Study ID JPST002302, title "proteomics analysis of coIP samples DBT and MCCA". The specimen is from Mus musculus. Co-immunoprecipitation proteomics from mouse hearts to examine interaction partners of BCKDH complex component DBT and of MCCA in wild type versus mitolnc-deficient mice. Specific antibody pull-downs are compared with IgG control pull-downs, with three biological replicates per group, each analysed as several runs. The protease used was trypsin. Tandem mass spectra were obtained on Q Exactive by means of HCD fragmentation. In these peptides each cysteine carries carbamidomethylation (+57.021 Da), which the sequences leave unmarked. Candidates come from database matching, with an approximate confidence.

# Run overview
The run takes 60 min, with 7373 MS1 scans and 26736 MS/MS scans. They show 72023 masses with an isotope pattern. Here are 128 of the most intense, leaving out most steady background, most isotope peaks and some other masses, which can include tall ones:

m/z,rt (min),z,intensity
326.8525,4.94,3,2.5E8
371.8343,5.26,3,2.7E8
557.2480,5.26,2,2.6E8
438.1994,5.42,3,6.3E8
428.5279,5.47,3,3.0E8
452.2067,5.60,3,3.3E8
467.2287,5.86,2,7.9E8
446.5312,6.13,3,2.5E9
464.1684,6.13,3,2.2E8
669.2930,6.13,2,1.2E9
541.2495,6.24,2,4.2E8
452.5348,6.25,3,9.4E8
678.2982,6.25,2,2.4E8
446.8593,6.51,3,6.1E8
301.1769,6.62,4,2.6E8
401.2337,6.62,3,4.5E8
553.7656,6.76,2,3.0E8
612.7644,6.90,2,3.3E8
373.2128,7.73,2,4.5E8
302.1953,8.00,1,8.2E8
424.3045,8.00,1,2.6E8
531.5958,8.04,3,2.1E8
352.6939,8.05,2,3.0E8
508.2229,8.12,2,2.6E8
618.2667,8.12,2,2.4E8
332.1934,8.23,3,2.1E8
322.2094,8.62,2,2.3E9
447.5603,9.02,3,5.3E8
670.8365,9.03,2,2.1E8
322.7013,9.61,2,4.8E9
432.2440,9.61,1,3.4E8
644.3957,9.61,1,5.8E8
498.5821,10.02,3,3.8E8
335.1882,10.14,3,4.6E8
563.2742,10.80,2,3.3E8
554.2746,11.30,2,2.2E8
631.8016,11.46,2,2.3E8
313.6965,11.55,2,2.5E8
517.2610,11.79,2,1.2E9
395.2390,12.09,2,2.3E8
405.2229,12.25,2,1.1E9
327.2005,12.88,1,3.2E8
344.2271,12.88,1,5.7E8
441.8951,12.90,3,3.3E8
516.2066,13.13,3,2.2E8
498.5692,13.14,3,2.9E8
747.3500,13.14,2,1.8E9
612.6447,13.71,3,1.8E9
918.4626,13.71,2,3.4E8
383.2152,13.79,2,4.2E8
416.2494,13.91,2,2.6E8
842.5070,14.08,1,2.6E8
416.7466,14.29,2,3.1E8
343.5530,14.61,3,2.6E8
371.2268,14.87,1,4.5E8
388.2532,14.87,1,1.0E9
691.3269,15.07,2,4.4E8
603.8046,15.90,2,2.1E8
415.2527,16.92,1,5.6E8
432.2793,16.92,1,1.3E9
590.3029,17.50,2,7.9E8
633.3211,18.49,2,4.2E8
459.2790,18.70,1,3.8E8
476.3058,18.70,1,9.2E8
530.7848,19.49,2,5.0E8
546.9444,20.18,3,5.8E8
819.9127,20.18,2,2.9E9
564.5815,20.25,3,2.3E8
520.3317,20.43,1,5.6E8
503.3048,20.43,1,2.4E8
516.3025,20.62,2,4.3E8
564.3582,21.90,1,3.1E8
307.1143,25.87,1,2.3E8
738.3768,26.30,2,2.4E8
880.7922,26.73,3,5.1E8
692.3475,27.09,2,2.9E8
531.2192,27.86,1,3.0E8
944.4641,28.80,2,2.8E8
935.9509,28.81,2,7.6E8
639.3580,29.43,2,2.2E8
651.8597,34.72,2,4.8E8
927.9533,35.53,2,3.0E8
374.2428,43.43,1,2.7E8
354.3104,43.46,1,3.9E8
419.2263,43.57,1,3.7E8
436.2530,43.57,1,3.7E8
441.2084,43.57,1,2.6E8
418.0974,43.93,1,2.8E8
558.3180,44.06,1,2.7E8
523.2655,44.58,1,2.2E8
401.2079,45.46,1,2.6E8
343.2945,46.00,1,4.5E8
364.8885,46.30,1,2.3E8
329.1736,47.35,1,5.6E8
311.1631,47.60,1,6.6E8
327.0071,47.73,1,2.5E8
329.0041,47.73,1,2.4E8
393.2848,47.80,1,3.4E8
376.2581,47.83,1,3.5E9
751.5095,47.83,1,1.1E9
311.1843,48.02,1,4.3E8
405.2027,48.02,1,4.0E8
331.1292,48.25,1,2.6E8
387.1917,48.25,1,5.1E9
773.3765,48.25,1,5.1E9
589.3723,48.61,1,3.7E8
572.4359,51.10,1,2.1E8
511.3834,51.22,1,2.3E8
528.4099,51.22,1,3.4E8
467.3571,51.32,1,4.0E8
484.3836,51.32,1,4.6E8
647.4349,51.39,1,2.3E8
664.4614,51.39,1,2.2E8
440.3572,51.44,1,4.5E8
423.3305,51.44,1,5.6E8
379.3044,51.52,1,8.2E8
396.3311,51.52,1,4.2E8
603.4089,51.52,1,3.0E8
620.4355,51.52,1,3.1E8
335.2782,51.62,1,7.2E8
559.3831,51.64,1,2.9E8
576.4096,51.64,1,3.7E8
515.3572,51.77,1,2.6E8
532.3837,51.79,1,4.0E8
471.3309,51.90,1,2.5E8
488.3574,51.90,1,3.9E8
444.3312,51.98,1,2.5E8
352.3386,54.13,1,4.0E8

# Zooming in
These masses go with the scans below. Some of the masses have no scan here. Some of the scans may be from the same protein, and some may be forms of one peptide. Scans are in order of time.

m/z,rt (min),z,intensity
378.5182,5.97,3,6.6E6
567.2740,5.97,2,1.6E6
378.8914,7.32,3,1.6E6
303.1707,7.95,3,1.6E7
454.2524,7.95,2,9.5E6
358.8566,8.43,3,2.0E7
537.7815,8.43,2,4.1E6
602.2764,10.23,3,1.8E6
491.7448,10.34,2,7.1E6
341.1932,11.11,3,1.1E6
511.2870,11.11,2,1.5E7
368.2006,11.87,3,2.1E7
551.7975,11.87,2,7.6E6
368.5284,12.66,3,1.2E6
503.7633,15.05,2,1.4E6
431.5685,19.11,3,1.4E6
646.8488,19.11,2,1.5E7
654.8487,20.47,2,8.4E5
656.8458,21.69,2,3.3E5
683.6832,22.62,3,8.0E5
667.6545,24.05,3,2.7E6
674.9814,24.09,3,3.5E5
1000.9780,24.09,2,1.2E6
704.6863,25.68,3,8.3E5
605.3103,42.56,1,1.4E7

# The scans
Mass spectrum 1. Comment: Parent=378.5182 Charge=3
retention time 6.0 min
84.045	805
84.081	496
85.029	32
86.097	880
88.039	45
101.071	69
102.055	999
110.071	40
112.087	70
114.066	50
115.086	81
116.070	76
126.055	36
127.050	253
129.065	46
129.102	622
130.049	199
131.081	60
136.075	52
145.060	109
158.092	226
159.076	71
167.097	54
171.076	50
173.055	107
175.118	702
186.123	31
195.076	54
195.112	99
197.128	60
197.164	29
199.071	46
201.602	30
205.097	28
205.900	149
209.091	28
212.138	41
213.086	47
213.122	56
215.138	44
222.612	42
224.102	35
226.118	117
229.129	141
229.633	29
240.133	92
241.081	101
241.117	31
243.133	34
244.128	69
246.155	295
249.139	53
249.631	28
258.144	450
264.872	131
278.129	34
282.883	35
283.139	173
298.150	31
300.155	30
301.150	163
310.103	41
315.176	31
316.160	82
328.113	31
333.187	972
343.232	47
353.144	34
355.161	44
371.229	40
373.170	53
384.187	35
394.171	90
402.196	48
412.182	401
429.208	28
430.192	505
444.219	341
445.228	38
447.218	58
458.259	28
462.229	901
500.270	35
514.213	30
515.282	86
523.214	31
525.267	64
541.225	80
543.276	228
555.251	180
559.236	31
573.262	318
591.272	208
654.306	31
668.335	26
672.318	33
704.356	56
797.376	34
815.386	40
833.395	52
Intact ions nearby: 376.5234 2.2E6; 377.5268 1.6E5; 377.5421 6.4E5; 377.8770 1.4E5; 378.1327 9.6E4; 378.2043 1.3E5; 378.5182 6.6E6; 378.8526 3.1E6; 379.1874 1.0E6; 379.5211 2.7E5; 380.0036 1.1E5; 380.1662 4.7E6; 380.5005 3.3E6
Proposed sequence: GDKEIEESAR (near certain)
Source protein: Titin (Ttn, A2ASS6)
What each peak is: {"102.055": "Imm-E", "333.187": "y3", "462.229": "y4", "86.097": "Imm-L/I", "84.045": "Imm-E-H2O", "175.118": "y1", "430.192": "b4", "84.081": "Imm-K-NH3", "258.144": "int. KE", "412.182": "b4-H2O", "444.219": "y4-H2O", "573.262": "y5-H2O", "246.155": "y2", "543.276": "b5", "158.092": "y1-NH3", "591.272": "y5", "283.139": "b3-H2O", "301.150": "b3", "229.129": "y2-NH3", "145.060": "a2", "173.055": "b2", "240.133": "int. KE-H2O", "515.282": "a5", "316.160": "y3-NH3", "159.076": "int. SA", "112.087": "Imm-R-NH3", "244.128": "int. DK", "525.267": "b5-H2O", "131.081": "int. SA-CO", "704.356": "y6", "167.097": "y3++", "373.170": "int. DKE", "833.395": "y7", "402.196": "a4", "88.039": "Imm-D", "355.161": "int. DKE-H2O", "215.138": "int. EI-CO", "222.612": "y4-H2O++", "371.229": "int. KEI", "815.386": "y7-H2O", "500.270": "int. KEIE", "243.133": "int. EI", "672.318": "b6", "654.306": "b6-H2O", "315.176": "y3-H2O"}

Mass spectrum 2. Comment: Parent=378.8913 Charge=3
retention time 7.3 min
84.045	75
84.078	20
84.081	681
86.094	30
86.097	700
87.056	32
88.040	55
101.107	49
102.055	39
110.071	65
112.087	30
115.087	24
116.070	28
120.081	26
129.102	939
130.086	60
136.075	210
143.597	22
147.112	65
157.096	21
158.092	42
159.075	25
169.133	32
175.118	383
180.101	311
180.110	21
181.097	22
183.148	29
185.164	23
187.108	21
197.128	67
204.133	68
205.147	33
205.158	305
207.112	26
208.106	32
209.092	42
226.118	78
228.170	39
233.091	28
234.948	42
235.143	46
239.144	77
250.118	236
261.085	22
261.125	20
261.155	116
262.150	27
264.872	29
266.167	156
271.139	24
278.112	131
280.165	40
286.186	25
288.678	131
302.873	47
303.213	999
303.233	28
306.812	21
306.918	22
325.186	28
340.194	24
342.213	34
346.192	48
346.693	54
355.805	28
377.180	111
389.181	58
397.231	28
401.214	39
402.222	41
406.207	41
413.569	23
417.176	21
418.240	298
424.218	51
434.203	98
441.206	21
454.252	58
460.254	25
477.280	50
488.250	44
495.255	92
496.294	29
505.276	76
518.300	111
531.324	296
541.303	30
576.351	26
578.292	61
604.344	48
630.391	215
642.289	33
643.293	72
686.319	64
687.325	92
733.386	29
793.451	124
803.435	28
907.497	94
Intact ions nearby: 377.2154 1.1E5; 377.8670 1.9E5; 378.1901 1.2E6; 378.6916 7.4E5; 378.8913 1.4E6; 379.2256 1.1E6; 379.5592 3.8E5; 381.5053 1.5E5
Proposed sequence: VKNYVIDKR (near certain)
Source protein: Titin (Ttn, A2ASS6)
What each peak is: {"303.213": "y2", "86.097": "Imm-L/I", "84.081": "Imm-K-NH3", "175.118": "y1", "418.240": "y3", "531.324": "y4", "250.118": "int. NY-CO", "630.391": "y5", "136.075": "Imm-Y", "266.167": "y4++", "278.112": "int. NY", "793.451": "y6", "518.300": "y8++", "377.180": "int. NYV", "907.497": "y7", "505.276": "b4", "454.252": "y7++", "88.040": "Imm-D", "477.280": "a4", "101.107": "Imm-K", "604.344": "b5", "488.250": "b4-NH3", "158.092": "y1-NH3", "406.207": "int. KNY", "228.170": "b2", "401.214": "y3-NH3", "342.213": "b3", "87.056": "Imm-N", "112.087": "Imm-R-NH3", "397.231": "y6++", "325.186": "b3-NH3", "576.351": "a5", "286.186": "y2-NH3", "143.597": "y2-NH3++"}

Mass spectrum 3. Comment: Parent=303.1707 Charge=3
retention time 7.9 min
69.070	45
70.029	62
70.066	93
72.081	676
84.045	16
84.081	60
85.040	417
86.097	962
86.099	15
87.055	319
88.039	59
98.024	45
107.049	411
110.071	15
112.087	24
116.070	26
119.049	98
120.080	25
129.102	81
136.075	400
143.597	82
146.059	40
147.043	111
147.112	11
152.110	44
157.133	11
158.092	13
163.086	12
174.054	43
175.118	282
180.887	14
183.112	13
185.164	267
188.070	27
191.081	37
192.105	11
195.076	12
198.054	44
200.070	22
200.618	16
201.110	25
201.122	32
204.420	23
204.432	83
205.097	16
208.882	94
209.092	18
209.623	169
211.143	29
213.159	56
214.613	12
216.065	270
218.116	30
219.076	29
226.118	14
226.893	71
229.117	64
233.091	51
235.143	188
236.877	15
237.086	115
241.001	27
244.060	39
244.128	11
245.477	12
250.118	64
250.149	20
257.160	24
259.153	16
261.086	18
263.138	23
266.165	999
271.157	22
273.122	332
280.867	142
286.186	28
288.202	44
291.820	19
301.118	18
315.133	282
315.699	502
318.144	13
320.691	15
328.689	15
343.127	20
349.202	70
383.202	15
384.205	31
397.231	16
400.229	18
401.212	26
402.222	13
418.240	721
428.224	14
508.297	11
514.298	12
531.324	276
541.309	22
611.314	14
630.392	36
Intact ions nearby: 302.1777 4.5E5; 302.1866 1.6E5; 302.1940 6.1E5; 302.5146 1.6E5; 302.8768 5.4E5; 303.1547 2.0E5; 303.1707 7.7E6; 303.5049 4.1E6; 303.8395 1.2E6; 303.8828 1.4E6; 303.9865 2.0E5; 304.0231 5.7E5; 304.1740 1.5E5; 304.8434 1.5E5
Relative to scan 2, this peptide measures about 227.16 Da lighter. Shared peaks include that scan's y1, y3, y4, y4++, y5 and y6++.
Proposed sequence: NYVIDKR (near certain)
Source protein: Titin (Ttn, A2ASS6)
What each peak is: {"266.165": "y4++", "86.097": "Imm-L/I", "418.240": "y3", "72.081": "Imm-V", "315.699": "y5++", "136.075": "Imm-Y", "87.055": "a1", "175.118": "y1", "531.324": "y4", "185.164": "int. VI-CO", "235.143": "int. YV-CO", "209.623": "y3++", "143.597": "y2-NH3++", "229.117": "int. ID", "250.118": "a2", "84.081": "Imm-K-NH3", "88.039": "Imm-D", "213.159": "int. VI", "152.110": "y2++", "630.392": "y5", "201.122": "int. ID-CO", "286.186": "y2-NH3", "401.212": "y3-NH3", "201.110": "y3-NH3++", "112.087": "Imm-R-NH3", "257.160": "y4-H2O++", "263.138": "int. YV", "261.086": "b2-NH3", "400.229": "y3-H2O", "200.618": "y3-H2O++", "397.231": "y6++", "158.092": "y1-NH3", "514.298": "y4-NH3", "244.128": "int. DK"}

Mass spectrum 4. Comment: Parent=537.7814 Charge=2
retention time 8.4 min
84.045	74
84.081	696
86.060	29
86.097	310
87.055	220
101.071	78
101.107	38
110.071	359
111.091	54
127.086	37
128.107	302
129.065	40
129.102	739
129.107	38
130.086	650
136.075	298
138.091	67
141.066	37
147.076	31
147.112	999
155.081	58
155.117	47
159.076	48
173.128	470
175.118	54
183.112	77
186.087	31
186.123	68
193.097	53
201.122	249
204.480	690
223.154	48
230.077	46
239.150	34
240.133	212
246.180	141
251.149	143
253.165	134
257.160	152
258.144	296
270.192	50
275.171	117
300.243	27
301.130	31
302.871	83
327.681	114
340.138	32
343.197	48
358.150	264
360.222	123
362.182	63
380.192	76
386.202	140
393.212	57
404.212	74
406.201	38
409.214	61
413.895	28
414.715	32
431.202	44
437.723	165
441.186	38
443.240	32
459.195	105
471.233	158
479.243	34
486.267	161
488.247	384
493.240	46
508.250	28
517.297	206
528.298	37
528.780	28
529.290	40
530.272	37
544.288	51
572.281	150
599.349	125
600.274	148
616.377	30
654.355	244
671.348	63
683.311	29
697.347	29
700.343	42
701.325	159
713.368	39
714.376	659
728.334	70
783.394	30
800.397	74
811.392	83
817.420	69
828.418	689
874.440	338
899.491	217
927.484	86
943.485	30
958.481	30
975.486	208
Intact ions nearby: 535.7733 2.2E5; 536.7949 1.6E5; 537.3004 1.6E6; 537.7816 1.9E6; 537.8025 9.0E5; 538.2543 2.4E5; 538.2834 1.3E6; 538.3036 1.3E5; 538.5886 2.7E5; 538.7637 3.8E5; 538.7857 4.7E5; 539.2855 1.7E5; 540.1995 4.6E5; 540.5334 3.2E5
Proposed sequence: VTGYHLEQK (near certain)
Source protein: Titin (Ttn, A2ASS6)
What each peak is: {"147.112": "y1", "129.102": "y1-H2O", "84.081": "Imm-K-NH3", "130.086": "y1-NH3", "173.128": "a2", "488.247": "y8++", "110.071": "Imm-H", "874.440": "y7", "86.097": "Imm-L/I", "136.075": "Imm-Y", "258.144": "b3", "358.150": "int. GYH", "201.122": "b2", "654.355": "y5", "240.133": "b3-H2O", "975.486": "y8", "517.297": "y4", "437.723": "y7++", "471.233": "int. GYHL", "257.160": "y2-H2O", "251.149": "int. HL", "386.202": "y3-H2O", "275.171": "y2", "327.681": "y5++", "459.195": "int. TGYH", "101.071": "Imm-Q", "183.112": "b2-H2O", "380.192": "int. HLE", "404.212": "y3", "800.397": "b7", "84.045": "Imm-E-H2O", "817.420": "y6", "362.182": "int. HLE-H2O", "671.348": "b6", "409.214": "y6++", "223.154": "int. HL-CO", "159.076": "int. TG", "101.107": "Imm-K", "141.066": "int. TG-H2O", "479.243": "y8-H2O++", "301.130": "int. YH", "508.250": "int. HLEQ", "528.780": "prec-H2O++"}
Probably mixed in: LRSEIDNVK, charge 2, m/z 537.30; its peaks: y2 246.180, b2 270.192, y3 360.222, b4 486.267, b5 599.349, b6 714.376, b7 828.418, b8 927.484

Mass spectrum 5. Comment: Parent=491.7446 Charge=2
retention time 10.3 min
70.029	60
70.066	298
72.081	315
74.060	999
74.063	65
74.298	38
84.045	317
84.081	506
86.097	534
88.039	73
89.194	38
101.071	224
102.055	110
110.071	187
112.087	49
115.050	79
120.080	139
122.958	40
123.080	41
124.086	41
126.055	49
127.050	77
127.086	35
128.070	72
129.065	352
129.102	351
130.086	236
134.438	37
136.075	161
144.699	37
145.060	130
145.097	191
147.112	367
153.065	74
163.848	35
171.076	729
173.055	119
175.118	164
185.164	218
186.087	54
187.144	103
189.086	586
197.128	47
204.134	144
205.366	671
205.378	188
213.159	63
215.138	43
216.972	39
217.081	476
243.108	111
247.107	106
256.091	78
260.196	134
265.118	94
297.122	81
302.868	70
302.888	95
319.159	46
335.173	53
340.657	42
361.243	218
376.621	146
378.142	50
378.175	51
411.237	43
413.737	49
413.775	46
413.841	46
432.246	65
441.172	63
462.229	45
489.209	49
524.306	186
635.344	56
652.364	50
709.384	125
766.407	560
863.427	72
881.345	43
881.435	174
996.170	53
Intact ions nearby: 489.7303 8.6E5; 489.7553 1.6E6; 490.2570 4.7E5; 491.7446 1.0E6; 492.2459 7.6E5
Proposed sequence: TDGGQYTLK (near certain)
Source protein: Titin (Ttn, A2ASS6)
What each peak is: {"74.060": "a1", "189.086": "a2", "766.407": "y7", "86.097": "Imm-L/I", "84.081": "Imm-K-NH3", "217.081": "b2", "147.112": "y1", "129.102": "y1-H2O", "84.045": "Imm-Q-NH3", "130.086": "y1-NH3", "101.071": "Imm-Q", "361.243": "y3", "524.306": "y4", "881.435": "y8", "136.075": "Imm-Y", "260.196": "y2", "709.384": "y6", "243.108": "int. GGQ", "256.091": "b3-H2O", "88.039": "Imm-D", "863.427": "y8-H2O", "441.172": "b5-H2O", "635.344": "y5-NH3", "652.364": "y5"}

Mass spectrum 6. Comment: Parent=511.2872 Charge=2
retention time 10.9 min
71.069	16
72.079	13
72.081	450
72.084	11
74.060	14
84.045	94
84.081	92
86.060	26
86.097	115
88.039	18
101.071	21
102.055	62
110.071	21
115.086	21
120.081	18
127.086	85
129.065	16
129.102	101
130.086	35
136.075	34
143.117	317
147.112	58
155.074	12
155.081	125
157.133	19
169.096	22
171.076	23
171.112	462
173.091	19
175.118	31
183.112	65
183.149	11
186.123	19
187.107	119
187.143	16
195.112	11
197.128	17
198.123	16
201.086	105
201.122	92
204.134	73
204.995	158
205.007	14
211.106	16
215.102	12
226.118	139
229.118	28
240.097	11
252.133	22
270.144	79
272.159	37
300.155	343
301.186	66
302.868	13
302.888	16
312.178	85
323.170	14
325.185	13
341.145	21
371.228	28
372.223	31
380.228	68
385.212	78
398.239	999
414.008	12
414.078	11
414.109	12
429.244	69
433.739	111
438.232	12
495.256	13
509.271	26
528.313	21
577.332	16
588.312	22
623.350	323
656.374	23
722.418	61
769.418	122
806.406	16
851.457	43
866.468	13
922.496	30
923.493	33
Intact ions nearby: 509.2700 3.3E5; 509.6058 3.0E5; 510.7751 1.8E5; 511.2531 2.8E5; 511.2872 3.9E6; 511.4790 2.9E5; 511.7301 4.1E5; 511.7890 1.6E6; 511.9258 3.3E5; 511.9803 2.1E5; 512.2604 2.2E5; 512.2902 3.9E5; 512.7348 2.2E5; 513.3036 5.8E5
Proposed sequence: VAEVPQPPGK (near certain)
Source protein: Titin (Ttn, A2ASS6)
What each peak is: {"398.239": "y4", "171.112": "b2", "72.081": "Imm-V", "300.155": "b3", "623.350": "y6", "143.117": "a2", "226.118": "int. PQ", "155.081": "int. PG", "187.107": "y2-NH3", "201.086": "int. AE", "129.102": "y1-H2O", "84.045": "Imm-E-H2O", "201.122": "int. EV-CO", "84.081": "Imm-K-NH3", "127.086": "int. PG-CO", "312.178": "y6++", "204.134": "y2", "380.228": "y4-H2O", "301.186": "y3", "102.055": "Imm-E", "722.418": "y7", "147.112": "y1", "851.457": "y8", "272.159": "a3", "130.086": "y1-NH3", "923.493": "y9 isotope", "922.496": "y9", "229.118": "int. EV", "509.271": "y5-NH3", "252.133": "int. PPG", "101.071": "Imm-Q", "186.123": "y2-H2O", "173.091": "int. AE-CO", "197.128": "int. VP", "211.106": "int. EV-H2O", "198.123": "int. PQ-CO", "323.170": "int. PQP", "325.185": "int. VPQ", "195.112": "int. PP"}

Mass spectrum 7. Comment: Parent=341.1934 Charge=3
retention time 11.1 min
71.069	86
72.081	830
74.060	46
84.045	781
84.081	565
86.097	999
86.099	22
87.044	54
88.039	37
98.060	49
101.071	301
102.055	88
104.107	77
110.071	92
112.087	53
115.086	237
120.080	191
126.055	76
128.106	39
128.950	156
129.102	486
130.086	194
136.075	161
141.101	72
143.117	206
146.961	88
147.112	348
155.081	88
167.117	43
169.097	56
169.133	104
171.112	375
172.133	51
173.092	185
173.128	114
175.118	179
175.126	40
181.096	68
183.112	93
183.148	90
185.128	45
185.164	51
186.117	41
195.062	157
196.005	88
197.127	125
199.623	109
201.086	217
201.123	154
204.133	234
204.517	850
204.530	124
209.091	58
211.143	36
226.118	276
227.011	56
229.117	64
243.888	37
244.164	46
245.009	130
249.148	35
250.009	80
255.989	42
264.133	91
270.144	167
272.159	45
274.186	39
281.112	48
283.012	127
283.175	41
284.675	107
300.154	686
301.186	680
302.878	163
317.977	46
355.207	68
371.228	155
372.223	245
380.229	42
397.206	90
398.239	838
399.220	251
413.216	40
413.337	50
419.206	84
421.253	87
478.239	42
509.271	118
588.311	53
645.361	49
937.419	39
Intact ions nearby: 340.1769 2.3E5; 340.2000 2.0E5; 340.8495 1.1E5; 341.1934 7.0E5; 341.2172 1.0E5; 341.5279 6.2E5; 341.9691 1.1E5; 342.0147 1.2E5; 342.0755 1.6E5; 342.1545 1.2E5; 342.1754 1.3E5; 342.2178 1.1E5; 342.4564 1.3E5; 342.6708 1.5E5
The same neutral mass as scan 6, at another charge and at about the same time. Recurring here: scan 6's b2, b3, y1, y2, y3 and y4.
Proposed sequence: VAEVPQPPGK (near certain)
Source protein: Titin (Ttn, A2ASS6)
What each peak is: {"398.239": "y4", "72.081": "Imm-V", "84.045": "Imm-E-H2O", "300.154": "b3", "301.186": "y3", "84.081": "Imm-K-NH3", "129.102": "y1-H2O", "171.112": "b2", "147.112": "y1", "101.071": "Imm-Q", "399.220": "b4", "204.133": "y2", "143.117": "a2", "130.086": "y1-NH3", "371.228": "a4", "509.271": "y5-NH3", "199.623": "y4++", "397.206": "int. AEVP", "102.055": "Imm-E", "74.060": "y1++", "272.159": "a3", "380.229": "y4-H2O", "283.175": "y3-H2O"}

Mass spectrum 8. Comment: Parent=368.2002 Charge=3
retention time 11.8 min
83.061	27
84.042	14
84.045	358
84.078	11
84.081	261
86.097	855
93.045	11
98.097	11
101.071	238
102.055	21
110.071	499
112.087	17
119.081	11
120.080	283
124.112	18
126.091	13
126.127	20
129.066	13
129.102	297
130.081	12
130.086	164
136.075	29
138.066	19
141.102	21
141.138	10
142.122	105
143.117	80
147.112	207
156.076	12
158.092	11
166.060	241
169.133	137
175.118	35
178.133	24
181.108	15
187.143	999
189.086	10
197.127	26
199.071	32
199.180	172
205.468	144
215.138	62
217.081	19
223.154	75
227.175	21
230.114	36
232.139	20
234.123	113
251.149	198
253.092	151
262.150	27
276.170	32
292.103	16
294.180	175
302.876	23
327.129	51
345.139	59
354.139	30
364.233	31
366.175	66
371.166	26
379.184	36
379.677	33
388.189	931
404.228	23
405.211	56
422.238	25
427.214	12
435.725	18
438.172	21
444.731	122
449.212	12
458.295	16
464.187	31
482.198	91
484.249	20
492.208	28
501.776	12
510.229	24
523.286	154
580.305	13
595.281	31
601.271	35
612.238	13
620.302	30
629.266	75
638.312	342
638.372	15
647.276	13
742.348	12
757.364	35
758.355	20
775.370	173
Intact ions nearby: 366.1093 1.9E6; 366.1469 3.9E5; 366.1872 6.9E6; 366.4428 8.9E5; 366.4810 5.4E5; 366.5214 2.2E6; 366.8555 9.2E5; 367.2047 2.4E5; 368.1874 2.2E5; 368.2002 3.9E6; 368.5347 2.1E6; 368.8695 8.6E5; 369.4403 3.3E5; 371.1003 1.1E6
Proposed sequence: TIIHDTQFK (near certain)
Source protein: Titin (Ttn, A2ASS6)
What each peak is: {"187.143": "a2", "388.189": "y6++", "86.097": "Imm-L/I", "110.071": "Imm-H", "84.045": "Imm-Q-NH3", "638.312": "y5", "129.102": "y1-H2O", "120.080": "Imm-F", "84.081": "Imm-K-NH3", "101.071": "Imm-Q", "147.112": "y1", "251.149": "int. IH", "294.180": "y2", "775.370": "y6", "199.180": "int. II-CO", "130.086": "y1-NH3", "523.286": "y4", "253.092": "int. HD", "444.731": "y7++", "482.198": "int. HDTQ", "223.154": "int. IH-CO", "366.175": "int. IHD", "215.138": "b2", "345.139": "int. DTQ", "405.211": "b7++", "327.129": "int. DTQ-H2O", "230.114": "int. TQ", "379.184": "y6-H2O++", "757.364": "y6-H2O", "379.677": "y6-NH3++", "276.170": "y2-H2O", "199.071": "int. DT-H2O", "364.233": "int. IIH", "354.139": "int. HDT", "620.302": "y5-H2O", "492.208": "int. DTQF", "262.150": "y4++", "197.127": "b2-H2O", "422.238": "y3", "404.228": "y3-H2O", "227.175": "int. II", "217.081": "int. DT", "435.725": "y7-H2O++", "580.305": "b5", "189.086": "int. DT-CO"}

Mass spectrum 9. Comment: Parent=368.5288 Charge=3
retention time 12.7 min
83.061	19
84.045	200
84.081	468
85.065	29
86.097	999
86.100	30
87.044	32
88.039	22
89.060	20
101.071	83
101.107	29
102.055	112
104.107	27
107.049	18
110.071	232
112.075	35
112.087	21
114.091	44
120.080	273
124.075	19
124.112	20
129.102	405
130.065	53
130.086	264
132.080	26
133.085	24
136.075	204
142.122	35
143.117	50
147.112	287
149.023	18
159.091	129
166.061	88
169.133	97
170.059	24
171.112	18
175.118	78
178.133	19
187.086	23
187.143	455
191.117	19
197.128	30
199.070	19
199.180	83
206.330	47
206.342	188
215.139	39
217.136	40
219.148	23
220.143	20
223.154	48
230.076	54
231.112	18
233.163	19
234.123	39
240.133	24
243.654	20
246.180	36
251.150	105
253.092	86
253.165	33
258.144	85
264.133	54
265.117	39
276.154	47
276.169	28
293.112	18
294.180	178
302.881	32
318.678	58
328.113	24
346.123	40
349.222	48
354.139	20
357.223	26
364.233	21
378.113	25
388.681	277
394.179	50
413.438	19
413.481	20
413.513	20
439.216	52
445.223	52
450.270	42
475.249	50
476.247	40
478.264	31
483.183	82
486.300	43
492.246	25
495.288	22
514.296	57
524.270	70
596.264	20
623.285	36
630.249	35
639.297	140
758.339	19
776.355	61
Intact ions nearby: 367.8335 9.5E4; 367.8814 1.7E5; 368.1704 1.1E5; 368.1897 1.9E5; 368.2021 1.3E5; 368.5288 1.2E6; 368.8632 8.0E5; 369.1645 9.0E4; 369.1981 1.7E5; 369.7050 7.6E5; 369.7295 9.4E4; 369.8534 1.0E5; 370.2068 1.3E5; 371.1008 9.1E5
Compared with scan 8, the neutral mass is about 0.99 Da heavier. The peaks in common include that scan's b2, y1 and y2. Shifted by that mass, divided by the ion's charge: that scan's y4 to 524.270, y5 to 639.297, y6 to 776.355, y6++ to 388.681, y7++ to 445.223.
Proposed sequence: TIIHDTQ(+0.98)FK (near certain)
Source protein: Titin (Ttn, A2ASS6)
What each peak is: {"86.097": "Imm-L/I", "84.081": "Imm-K-NH3", "187.143": "a2", "129.102": "y1-H2O", "147.112": "y1", "388.681": "y6++", "120.080": "Imm-F", "130.086": "y1-NH3", "110.071": "Imm-H", "294.180": "y2", "639.297": "y5", "251.150": "int. IH", "253.092": "int. HD", "483.183": "int. HDTQ(+0.98)", "524.270": "y4", "776.355": "y6", "445.223": "y7++", "223.154": "int. IH-CO", "346.123": "int. DTQ(+0.98)", "215.139": "b2", "197.128": "b2-H2O", "101.107": "Imm-K", "276.169": "y2-H2O", "328.113": "int. DTQ(+0.98)-H2O", "88.039": "Imm-D", "364.233": "int. IIH", "354.139": "int. HDT", "758.339": "y6-H2O"}

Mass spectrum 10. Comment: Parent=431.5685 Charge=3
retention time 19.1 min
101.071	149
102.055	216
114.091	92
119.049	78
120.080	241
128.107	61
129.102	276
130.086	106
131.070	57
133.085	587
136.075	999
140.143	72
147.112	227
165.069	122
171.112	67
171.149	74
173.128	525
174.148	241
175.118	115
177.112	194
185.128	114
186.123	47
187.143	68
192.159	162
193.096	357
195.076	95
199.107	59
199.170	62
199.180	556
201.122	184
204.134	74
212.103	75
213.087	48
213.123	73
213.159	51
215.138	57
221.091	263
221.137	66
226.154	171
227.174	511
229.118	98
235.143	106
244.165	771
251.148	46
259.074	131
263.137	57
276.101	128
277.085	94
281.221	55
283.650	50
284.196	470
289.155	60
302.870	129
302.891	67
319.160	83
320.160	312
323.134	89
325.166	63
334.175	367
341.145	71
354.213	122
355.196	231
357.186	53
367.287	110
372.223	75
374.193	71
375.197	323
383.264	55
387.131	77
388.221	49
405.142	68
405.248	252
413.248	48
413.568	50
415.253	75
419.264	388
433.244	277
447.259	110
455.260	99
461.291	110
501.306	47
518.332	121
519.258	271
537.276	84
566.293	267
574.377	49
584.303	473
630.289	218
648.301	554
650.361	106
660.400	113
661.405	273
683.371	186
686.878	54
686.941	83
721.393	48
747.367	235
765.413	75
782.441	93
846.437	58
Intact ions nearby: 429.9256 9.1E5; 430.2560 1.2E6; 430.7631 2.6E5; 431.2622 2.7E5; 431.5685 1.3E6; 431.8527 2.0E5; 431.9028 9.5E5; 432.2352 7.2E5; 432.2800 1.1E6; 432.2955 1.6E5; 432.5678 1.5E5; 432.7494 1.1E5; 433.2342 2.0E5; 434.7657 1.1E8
Proposed sequence: ILGYVVEM(+15.99)QPK (near certain)
Source protein: Titin (Ttn, A2ASS6)
What each peak is: {"136.075": "Imm-Y", "244.165": "y2", "199.180": "a2", "648.301": "y5", "227.174": "b2", "584.303": "y5-CH4SO", "284.196": "b3", "419.264": "a4", "334.175": "int. LGY", "320.160": "int. GYV", "433.244": "int. LGYV", "129.102": "y1-H2O", "519.258": "y4", "747.367": "y6", "355.196": "y3-NH3", "147.112": "y1", "630.289": "y5-H2O", "102.055": "Imm-E", "683.371": "y6-CH4SO", "226.154": "y2-H2O", "101.071": "Imm-Q", "354.213": "y3-H2O", "447.259": "b4", "130.086": "y1-NH3", "455.260": "y4-CH4SO", "782.441": "y7-CH4SO", "387.131": "int. EM(+15.99)Q-H2O", "372.223": "y3", "405.142": "int. EM(+15.99)Q", "846.437": "y7"}

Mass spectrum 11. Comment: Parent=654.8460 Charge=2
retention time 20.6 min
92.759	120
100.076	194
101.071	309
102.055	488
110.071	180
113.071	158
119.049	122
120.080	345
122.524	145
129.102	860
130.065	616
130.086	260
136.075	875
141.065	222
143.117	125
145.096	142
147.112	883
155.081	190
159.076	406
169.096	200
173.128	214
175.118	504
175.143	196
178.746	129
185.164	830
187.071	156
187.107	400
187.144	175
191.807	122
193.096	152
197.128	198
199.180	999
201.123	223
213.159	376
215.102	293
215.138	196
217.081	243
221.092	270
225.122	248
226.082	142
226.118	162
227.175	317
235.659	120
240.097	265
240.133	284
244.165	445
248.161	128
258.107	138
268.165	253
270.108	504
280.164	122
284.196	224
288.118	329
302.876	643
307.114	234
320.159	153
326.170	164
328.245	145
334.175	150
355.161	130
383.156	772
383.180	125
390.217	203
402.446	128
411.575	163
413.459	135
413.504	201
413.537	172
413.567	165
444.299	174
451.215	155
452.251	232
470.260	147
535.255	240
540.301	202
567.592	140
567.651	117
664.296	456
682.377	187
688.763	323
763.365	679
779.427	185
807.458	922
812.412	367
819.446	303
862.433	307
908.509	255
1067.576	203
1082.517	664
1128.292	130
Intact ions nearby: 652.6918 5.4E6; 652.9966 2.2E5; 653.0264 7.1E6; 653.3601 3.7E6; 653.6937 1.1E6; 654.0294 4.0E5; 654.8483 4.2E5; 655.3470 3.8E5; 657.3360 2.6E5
Compared with scan 10, the neutral mass is about 15.99 Da heavier. Recurring here: scan 10's b2, b3, y1 and y2. Shifted by that mass: that scan's y4 to 535.255, y5 to 664.296, y6 to 763.365, y7 to 862.433.
Proposed sequence: ILGYVVEM(+31.99)QPK (very likely)
Source protein: Titin (Ttn, A2ASS6)
What each peak is: {"199.180": "a2", "147.112": "y1", "136.075": "Imm-Y", "129.102": "y1-H2O", "763.365": "y6", "1082.517": "y9", "102.055": "Imm-E", "664.296": "y5", "244.165": "y2", "227.175": "b2", "101.071": "Imm-Q", "862.433": "y7", "130.086": "y1-NH3", "535.255": "y4", "284.196": "b3", "320.159": "int. GYV", "334.175": "int. LGY"}

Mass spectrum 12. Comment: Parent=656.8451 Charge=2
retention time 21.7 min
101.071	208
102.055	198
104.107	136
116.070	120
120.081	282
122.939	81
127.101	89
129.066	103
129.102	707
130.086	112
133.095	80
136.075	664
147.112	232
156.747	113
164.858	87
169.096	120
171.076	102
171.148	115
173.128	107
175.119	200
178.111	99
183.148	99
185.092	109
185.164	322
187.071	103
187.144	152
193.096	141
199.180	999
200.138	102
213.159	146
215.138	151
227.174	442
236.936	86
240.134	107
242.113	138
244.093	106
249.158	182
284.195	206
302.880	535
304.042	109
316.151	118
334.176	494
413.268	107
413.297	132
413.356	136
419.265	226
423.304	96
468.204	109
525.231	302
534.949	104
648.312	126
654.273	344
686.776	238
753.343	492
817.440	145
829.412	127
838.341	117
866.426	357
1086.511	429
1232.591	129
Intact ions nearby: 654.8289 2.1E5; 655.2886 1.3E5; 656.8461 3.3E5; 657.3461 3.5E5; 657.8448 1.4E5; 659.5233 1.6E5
Proposed sequence: ILGYIVEM(+31.99)QSK (very likely)
Source protein: Titin (Ttn, A2ASS6)
What each peak is: {"199.180": "a2", "129.102": "y1-H2O", "136.075": "Imm-Y", "334.176": "int. LGY", "753.343": "y6", "227.174": "b2", "1086.511": "y9", "866.426": "y7", "654.273": "y5", "525.231": "y4", "147.112": "y1", "101.071": "Imm-Q", "284.195": "b3", "102.055": "Imm-E", "130.086": "y1-NH3"}

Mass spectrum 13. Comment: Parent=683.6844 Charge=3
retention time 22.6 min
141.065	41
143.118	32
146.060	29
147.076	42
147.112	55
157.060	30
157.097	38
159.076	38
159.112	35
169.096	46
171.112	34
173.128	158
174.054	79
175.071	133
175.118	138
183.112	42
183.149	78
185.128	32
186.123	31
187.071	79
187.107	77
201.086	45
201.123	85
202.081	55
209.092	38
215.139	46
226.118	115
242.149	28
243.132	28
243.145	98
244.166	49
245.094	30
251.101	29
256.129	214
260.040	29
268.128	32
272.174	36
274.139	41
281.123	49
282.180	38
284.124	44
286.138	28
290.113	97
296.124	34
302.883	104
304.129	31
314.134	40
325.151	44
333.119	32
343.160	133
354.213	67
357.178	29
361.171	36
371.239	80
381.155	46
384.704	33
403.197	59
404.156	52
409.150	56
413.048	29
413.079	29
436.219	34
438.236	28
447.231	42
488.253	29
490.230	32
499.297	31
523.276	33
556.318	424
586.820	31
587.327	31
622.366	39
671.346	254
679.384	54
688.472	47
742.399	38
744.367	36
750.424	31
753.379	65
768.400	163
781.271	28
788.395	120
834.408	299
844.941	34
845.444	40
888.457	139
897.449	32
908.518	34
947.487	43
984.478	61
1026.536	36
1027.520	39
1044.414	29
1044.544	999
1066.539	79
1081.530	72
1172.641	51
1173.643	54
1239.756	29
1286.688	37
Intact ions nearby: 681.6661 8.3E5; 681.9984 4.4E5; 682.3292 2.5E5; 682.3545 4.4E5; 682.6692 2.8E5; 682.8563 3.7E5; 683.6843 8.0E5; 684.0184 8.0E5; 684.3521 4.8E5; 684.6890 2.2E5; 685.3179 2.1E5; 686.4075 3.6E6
Proposed sequence: SSVSLAW(+31.99)NKPIYDGGAPVR (very likely)
Source protein: Titin (Ttn, A2ASS6)
What each peak is: {"1044.544": "y10", "556.318": "y6", "834.408": "y8", "671.346": "y7", "256.129": "b3-H2O", "173.128": "int. SL-CO", "888.457": "y16++", "175.118": "y1", "343.160": "b4-H2O", "175.071": "b2", "788.395": "y14++", "226.118": "int. GAP", "243.145": "int. NK", "290.113": "int. AW(+31.99)", "201.123": "int. SL", "371.239": "y3", "187.107": "int. SV", "354.213": "y3-NH3", "403.197": "int. LAW(+31.99)", "1173.643": "y11 isotope", "404.156": "int. AW(+31.99)N", "1172.641": "y11", "169.096": "int. AP", "947.487": "y9", "183.112": "int. SL-H2O", "147.076": "a2", "274.139": "b3", "845.444": "y15++ isotope", "1027.520": "y10-NH3", "1286.688": "y12", "361.171": "b4", "744.367": "y13-NH3++", "1026.536": "y10-H2O", "159.112": "int. SV-CO", "844.941": "y15++", "333.119": "int. W(+31.99)N", "490.230": "int. SLAW(+31.99)", "185.128": "int. LA", "587.327": "y11++ isotope", "586.820": "y11++", "499.297": "y5", "186.123": "y3++", "157.060": "b2-H2O"}

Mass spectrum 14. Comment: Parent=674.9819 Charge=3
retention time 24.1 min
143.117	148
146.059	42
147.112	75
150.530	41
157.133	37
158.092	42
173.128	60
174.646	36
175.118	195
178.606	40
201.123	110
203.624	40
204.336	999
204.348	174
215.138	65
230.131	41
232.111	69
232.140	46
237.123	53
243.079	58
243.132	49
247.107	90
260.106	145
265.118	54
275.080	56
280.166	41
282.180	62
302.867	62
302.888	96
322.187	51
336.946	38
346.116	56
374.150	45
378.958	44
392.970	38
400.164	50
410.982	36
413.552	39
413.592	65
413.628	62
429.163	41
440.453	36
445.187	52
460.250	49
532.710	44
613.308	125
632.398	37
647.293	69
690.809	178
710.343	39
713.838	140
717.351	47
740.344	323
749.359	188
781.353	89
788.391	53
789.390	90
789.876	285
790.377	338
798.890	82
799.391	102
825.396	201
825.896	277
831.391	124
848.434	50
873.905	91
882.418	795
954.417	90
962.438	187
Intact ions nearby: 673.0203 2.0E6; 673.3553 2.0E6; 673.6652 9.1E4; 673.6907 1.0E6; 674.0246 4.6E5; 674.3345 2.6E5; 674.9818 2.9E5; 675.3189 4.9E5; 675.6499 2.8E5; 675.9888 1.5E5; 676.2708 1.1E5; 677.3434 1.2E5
Proposed sequence: VCNAVVSGLSSGQEYQFR + a sodium ion in place of a proton (+21.982 Da) (site open) (very likely)
Source protein: Titin (Ttn, A2ASS6)
What each peak is: {"882.418": "y16++", "790.377": "y14++ isotope", "740.344": "y13++", "789.876": "y14++", "825.896": "y15++ isotope", "825.396": "y15++", "175.118": "y1", "962.438": "y17++", "690.809": "y12++", "260.106": "b2", "613.308": "y4", "873.905": "y16-NH3++", "232.111": "a2", "647.293": "y11++", "346.116": "int. CNA", "445.187": "b4", "322.187": "y2", "374.150": "b3", "158.092": "y1-NH3"}

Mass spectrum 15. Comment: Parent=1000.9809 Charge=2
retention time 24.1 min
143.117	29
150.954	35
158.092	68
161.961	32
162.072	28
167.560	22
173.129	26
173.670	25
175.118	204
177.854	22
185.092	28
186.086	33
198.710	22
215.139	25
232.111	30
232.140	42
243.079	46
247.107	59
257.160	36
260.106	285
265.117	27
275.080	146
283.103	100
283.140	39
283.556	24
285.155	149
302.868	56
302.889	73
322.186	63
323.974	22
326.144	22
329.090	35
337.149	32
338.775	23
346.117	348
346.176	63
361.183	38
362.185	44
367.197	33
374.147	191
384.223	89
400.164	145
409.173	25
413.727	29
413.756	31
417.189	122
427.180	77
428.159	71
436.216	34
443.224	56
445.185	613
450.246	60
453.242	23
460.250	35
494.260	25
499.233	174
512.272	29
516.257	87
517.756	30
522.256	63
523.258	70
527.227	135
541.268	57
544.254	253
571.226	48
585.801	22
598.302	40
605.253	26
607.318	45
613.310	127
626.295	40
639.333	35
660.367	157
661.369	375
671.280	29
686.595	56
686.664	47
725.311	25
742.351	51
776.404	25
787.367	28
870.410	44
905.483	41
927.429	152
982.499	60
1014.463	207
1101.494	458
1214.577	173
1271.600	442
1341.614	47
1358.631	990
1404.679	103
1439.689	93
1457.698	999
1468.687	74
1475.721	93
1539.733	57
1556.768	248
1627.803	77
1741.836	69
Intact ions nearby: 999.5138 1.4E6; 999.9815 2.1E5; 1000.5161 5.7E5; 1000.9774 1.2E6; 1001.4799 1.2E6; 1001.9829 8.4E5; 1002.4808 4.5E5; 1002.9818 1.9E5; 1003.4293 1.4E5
Compared with scan 14, the neutral mass is about 21.98 Da lighter. The peaks in common include that scan's b2, b3, b4, y1, y2 and y4.
Proposed sequence: VCNAVVSGLSSGQEYQFR (near certain)
Source protein: Titin (Ttn, A2ASS6)
What each peak is: {"1457.698": "y13", "1358.631": "y12", "445.185": "b4", "1101.494": "y9", "1271.600": "y11", "346.117": "int. CNA", "260.106": "b2", "544.254": "b5", "1556.768": "y14", "1014.463": "y8", "175.118": "y1", "374.147": "b3", "1214.577": "y10", "927.429": "y7", "285.155": "int. NAV", "275.080": "int. CN", "527.227": "b5-NH3", "613.310": "y4", "417.189": "a4", "1439.689": "y13-H2O", "384.223": "int. NAVV", "516.257": "a5", "1627.803": "y15", "428.159": "b4-NH3", "1741.836": "y16", "158.092": "y1-NH3", "322.186": "y2", "450.246": "y3", "1539.733": "y14-NH3", "742.351": "y5", "1341.614": "y12-NH3", "870.410": "y6", "626.295": "b6-NH3", "186.086": "int. NA", "232.111": "a2", "787.367": "b8"}

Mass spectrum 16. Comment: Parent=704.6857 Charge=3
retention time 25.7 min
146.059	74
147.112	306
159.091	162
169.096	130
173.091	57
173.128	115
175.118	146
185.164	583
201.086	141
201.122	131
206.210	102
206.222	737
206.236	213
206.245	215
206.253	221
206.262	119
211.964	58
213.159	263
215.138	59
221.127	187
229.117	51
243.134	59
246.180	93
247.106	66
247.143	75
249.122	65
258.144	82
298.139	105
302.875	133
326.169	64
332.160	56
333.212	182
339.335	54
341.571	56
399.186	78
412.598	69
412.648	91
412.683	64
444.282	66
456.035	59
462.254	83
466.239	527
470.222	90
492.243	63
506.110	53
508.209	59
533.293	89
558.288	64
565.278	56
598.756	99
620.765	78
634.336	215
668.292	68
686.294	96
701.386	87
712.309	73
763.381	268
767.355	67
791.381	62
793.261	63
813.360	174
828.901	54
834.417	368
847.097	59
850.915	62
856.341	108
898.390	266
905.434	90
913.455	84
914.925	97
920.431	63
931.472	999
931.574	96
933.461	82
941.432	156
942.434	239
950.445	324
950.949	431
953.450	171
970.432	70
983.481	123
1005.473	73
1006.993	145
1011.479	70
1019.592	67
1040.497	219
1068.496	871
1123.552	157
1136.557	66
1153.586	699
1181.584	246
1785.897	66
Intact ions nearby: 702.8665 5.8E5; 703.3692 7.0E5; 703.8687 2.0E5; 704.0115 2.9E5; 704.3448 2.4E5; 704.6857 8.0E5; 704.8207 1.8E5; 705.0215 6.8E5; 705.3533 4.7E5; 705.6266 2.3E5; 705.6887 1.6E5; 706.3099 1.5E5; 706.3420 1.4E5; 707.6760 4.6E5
Proposed sequence: VLAENEYGIGLPAETAESVK and a sodium ion in place of a proton (+21.982 Da), position not fixed by the fragments (very likely)
Source protein: Titin (Ttn, A2ASS6)
What each peak is: {"931.472": "y9", "1068.496": "b10", "1153.586": "a11", "185.164": "a2", "466.239": "y9++", "950.949": "y18++ isotope", "834.417": "y8", "950.445": "y18++", "147.112": "y1", "763.381": "y7", "898.390": "b8", "213.159": "b2", "1181.584": "b11", "1040.497": "a10", "634.336": "y6", "333.212": "y3", "941.432": "y18-H2O++", "1006.993": "y19++", "201.086": "int. AE", "169.096": "int. PA", "983.481": "a9", "298.139": "int. PAE", "914.925": "y17++", "246.180": "y2", "470.222": "int. PAETA", "533.293": "y5", "913.455": "y9-H2O", "462.254": "y4", "258.144": "y5-H2O++", "399.186": "int. PAET", "1011.479": "b9", "173.091": "int. TA"}

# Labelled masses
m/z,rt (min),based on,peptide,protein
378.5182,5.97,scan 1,GDKEIEESAR,Ttn
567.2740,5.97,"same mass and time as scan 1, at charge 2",GDKEIEESAR,Ttn
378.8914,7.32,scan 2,VKNYVIDKR,Ttn
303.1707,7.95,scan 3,NYVIDKR,Ttn
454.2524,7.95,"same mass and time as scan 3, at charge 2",NYVIDKR,Ttn
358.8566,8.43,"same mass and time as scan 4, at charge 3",VTGYHLEQK,Ttn
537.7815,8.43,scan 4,VTGYHLEQK,Ttn
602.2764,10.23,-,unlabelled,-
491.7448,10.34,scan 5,TDGGQYTLK,Ttn
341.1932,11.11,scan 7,VAEVPQPPGK,Ttn
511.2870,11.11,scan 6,VAEVPQPPGK,Ttn
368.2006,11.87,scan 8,TIIHDTQFK,Ttn
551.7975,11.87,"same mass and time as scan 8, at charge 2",TIIHDTQFK,Ttn
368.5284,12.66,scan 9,TIIHDTQ(+0.98)FK,Ttn
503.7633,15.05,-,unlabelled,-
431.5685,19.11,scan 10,ILGYVVEM(+15.99)QPK,Ttn
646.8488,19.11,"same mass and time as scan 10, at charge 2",ILGYVVEM(+15.99)QPK,Ttn
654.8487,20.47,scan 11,ILGYVVEM(+31.99)QPK,Ttn
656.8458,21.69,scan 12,ILGYIVEM(+31.99)QSK,Ttn
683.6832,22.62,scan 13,SSVSLAW(+31.99)NKPIYDGGAPVR,Ttn
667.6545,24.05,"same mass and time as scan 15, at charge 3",VCNAVVSGLSSGQEYQFR,Ttn
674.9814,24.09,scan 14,VCNAVVSGLSSGQEYQFR with a sodium ion in place of a proton (+21.982 Da) (unlocalised),Ttn
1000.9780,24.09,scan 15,VCNAVVSGLSSGQEYQFR,Ttn
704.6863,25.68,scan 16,"VLAENEYGIGLPAETAESVK, carrying a sodium ion in place of a proton (+21.982 Da) at an undetermined site",Ttn
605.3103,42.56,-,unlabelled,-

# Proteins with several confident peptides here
- Scans 1, 2, 3, 4, 5, 6, 7, 8, 9, 10, 11, 12, 13, 14, 15 and 16: 12 peptides of Titin (Ttn, A2ASS6). These scans cover residues 23814-23833, 23869-23879, 24916-24925, 25264-25272, 25451-25460, 25936-25944, 26033-26043, 26056-26073, 26325-26333, 26563-26571 and 26806-26824 of its 35213 residues.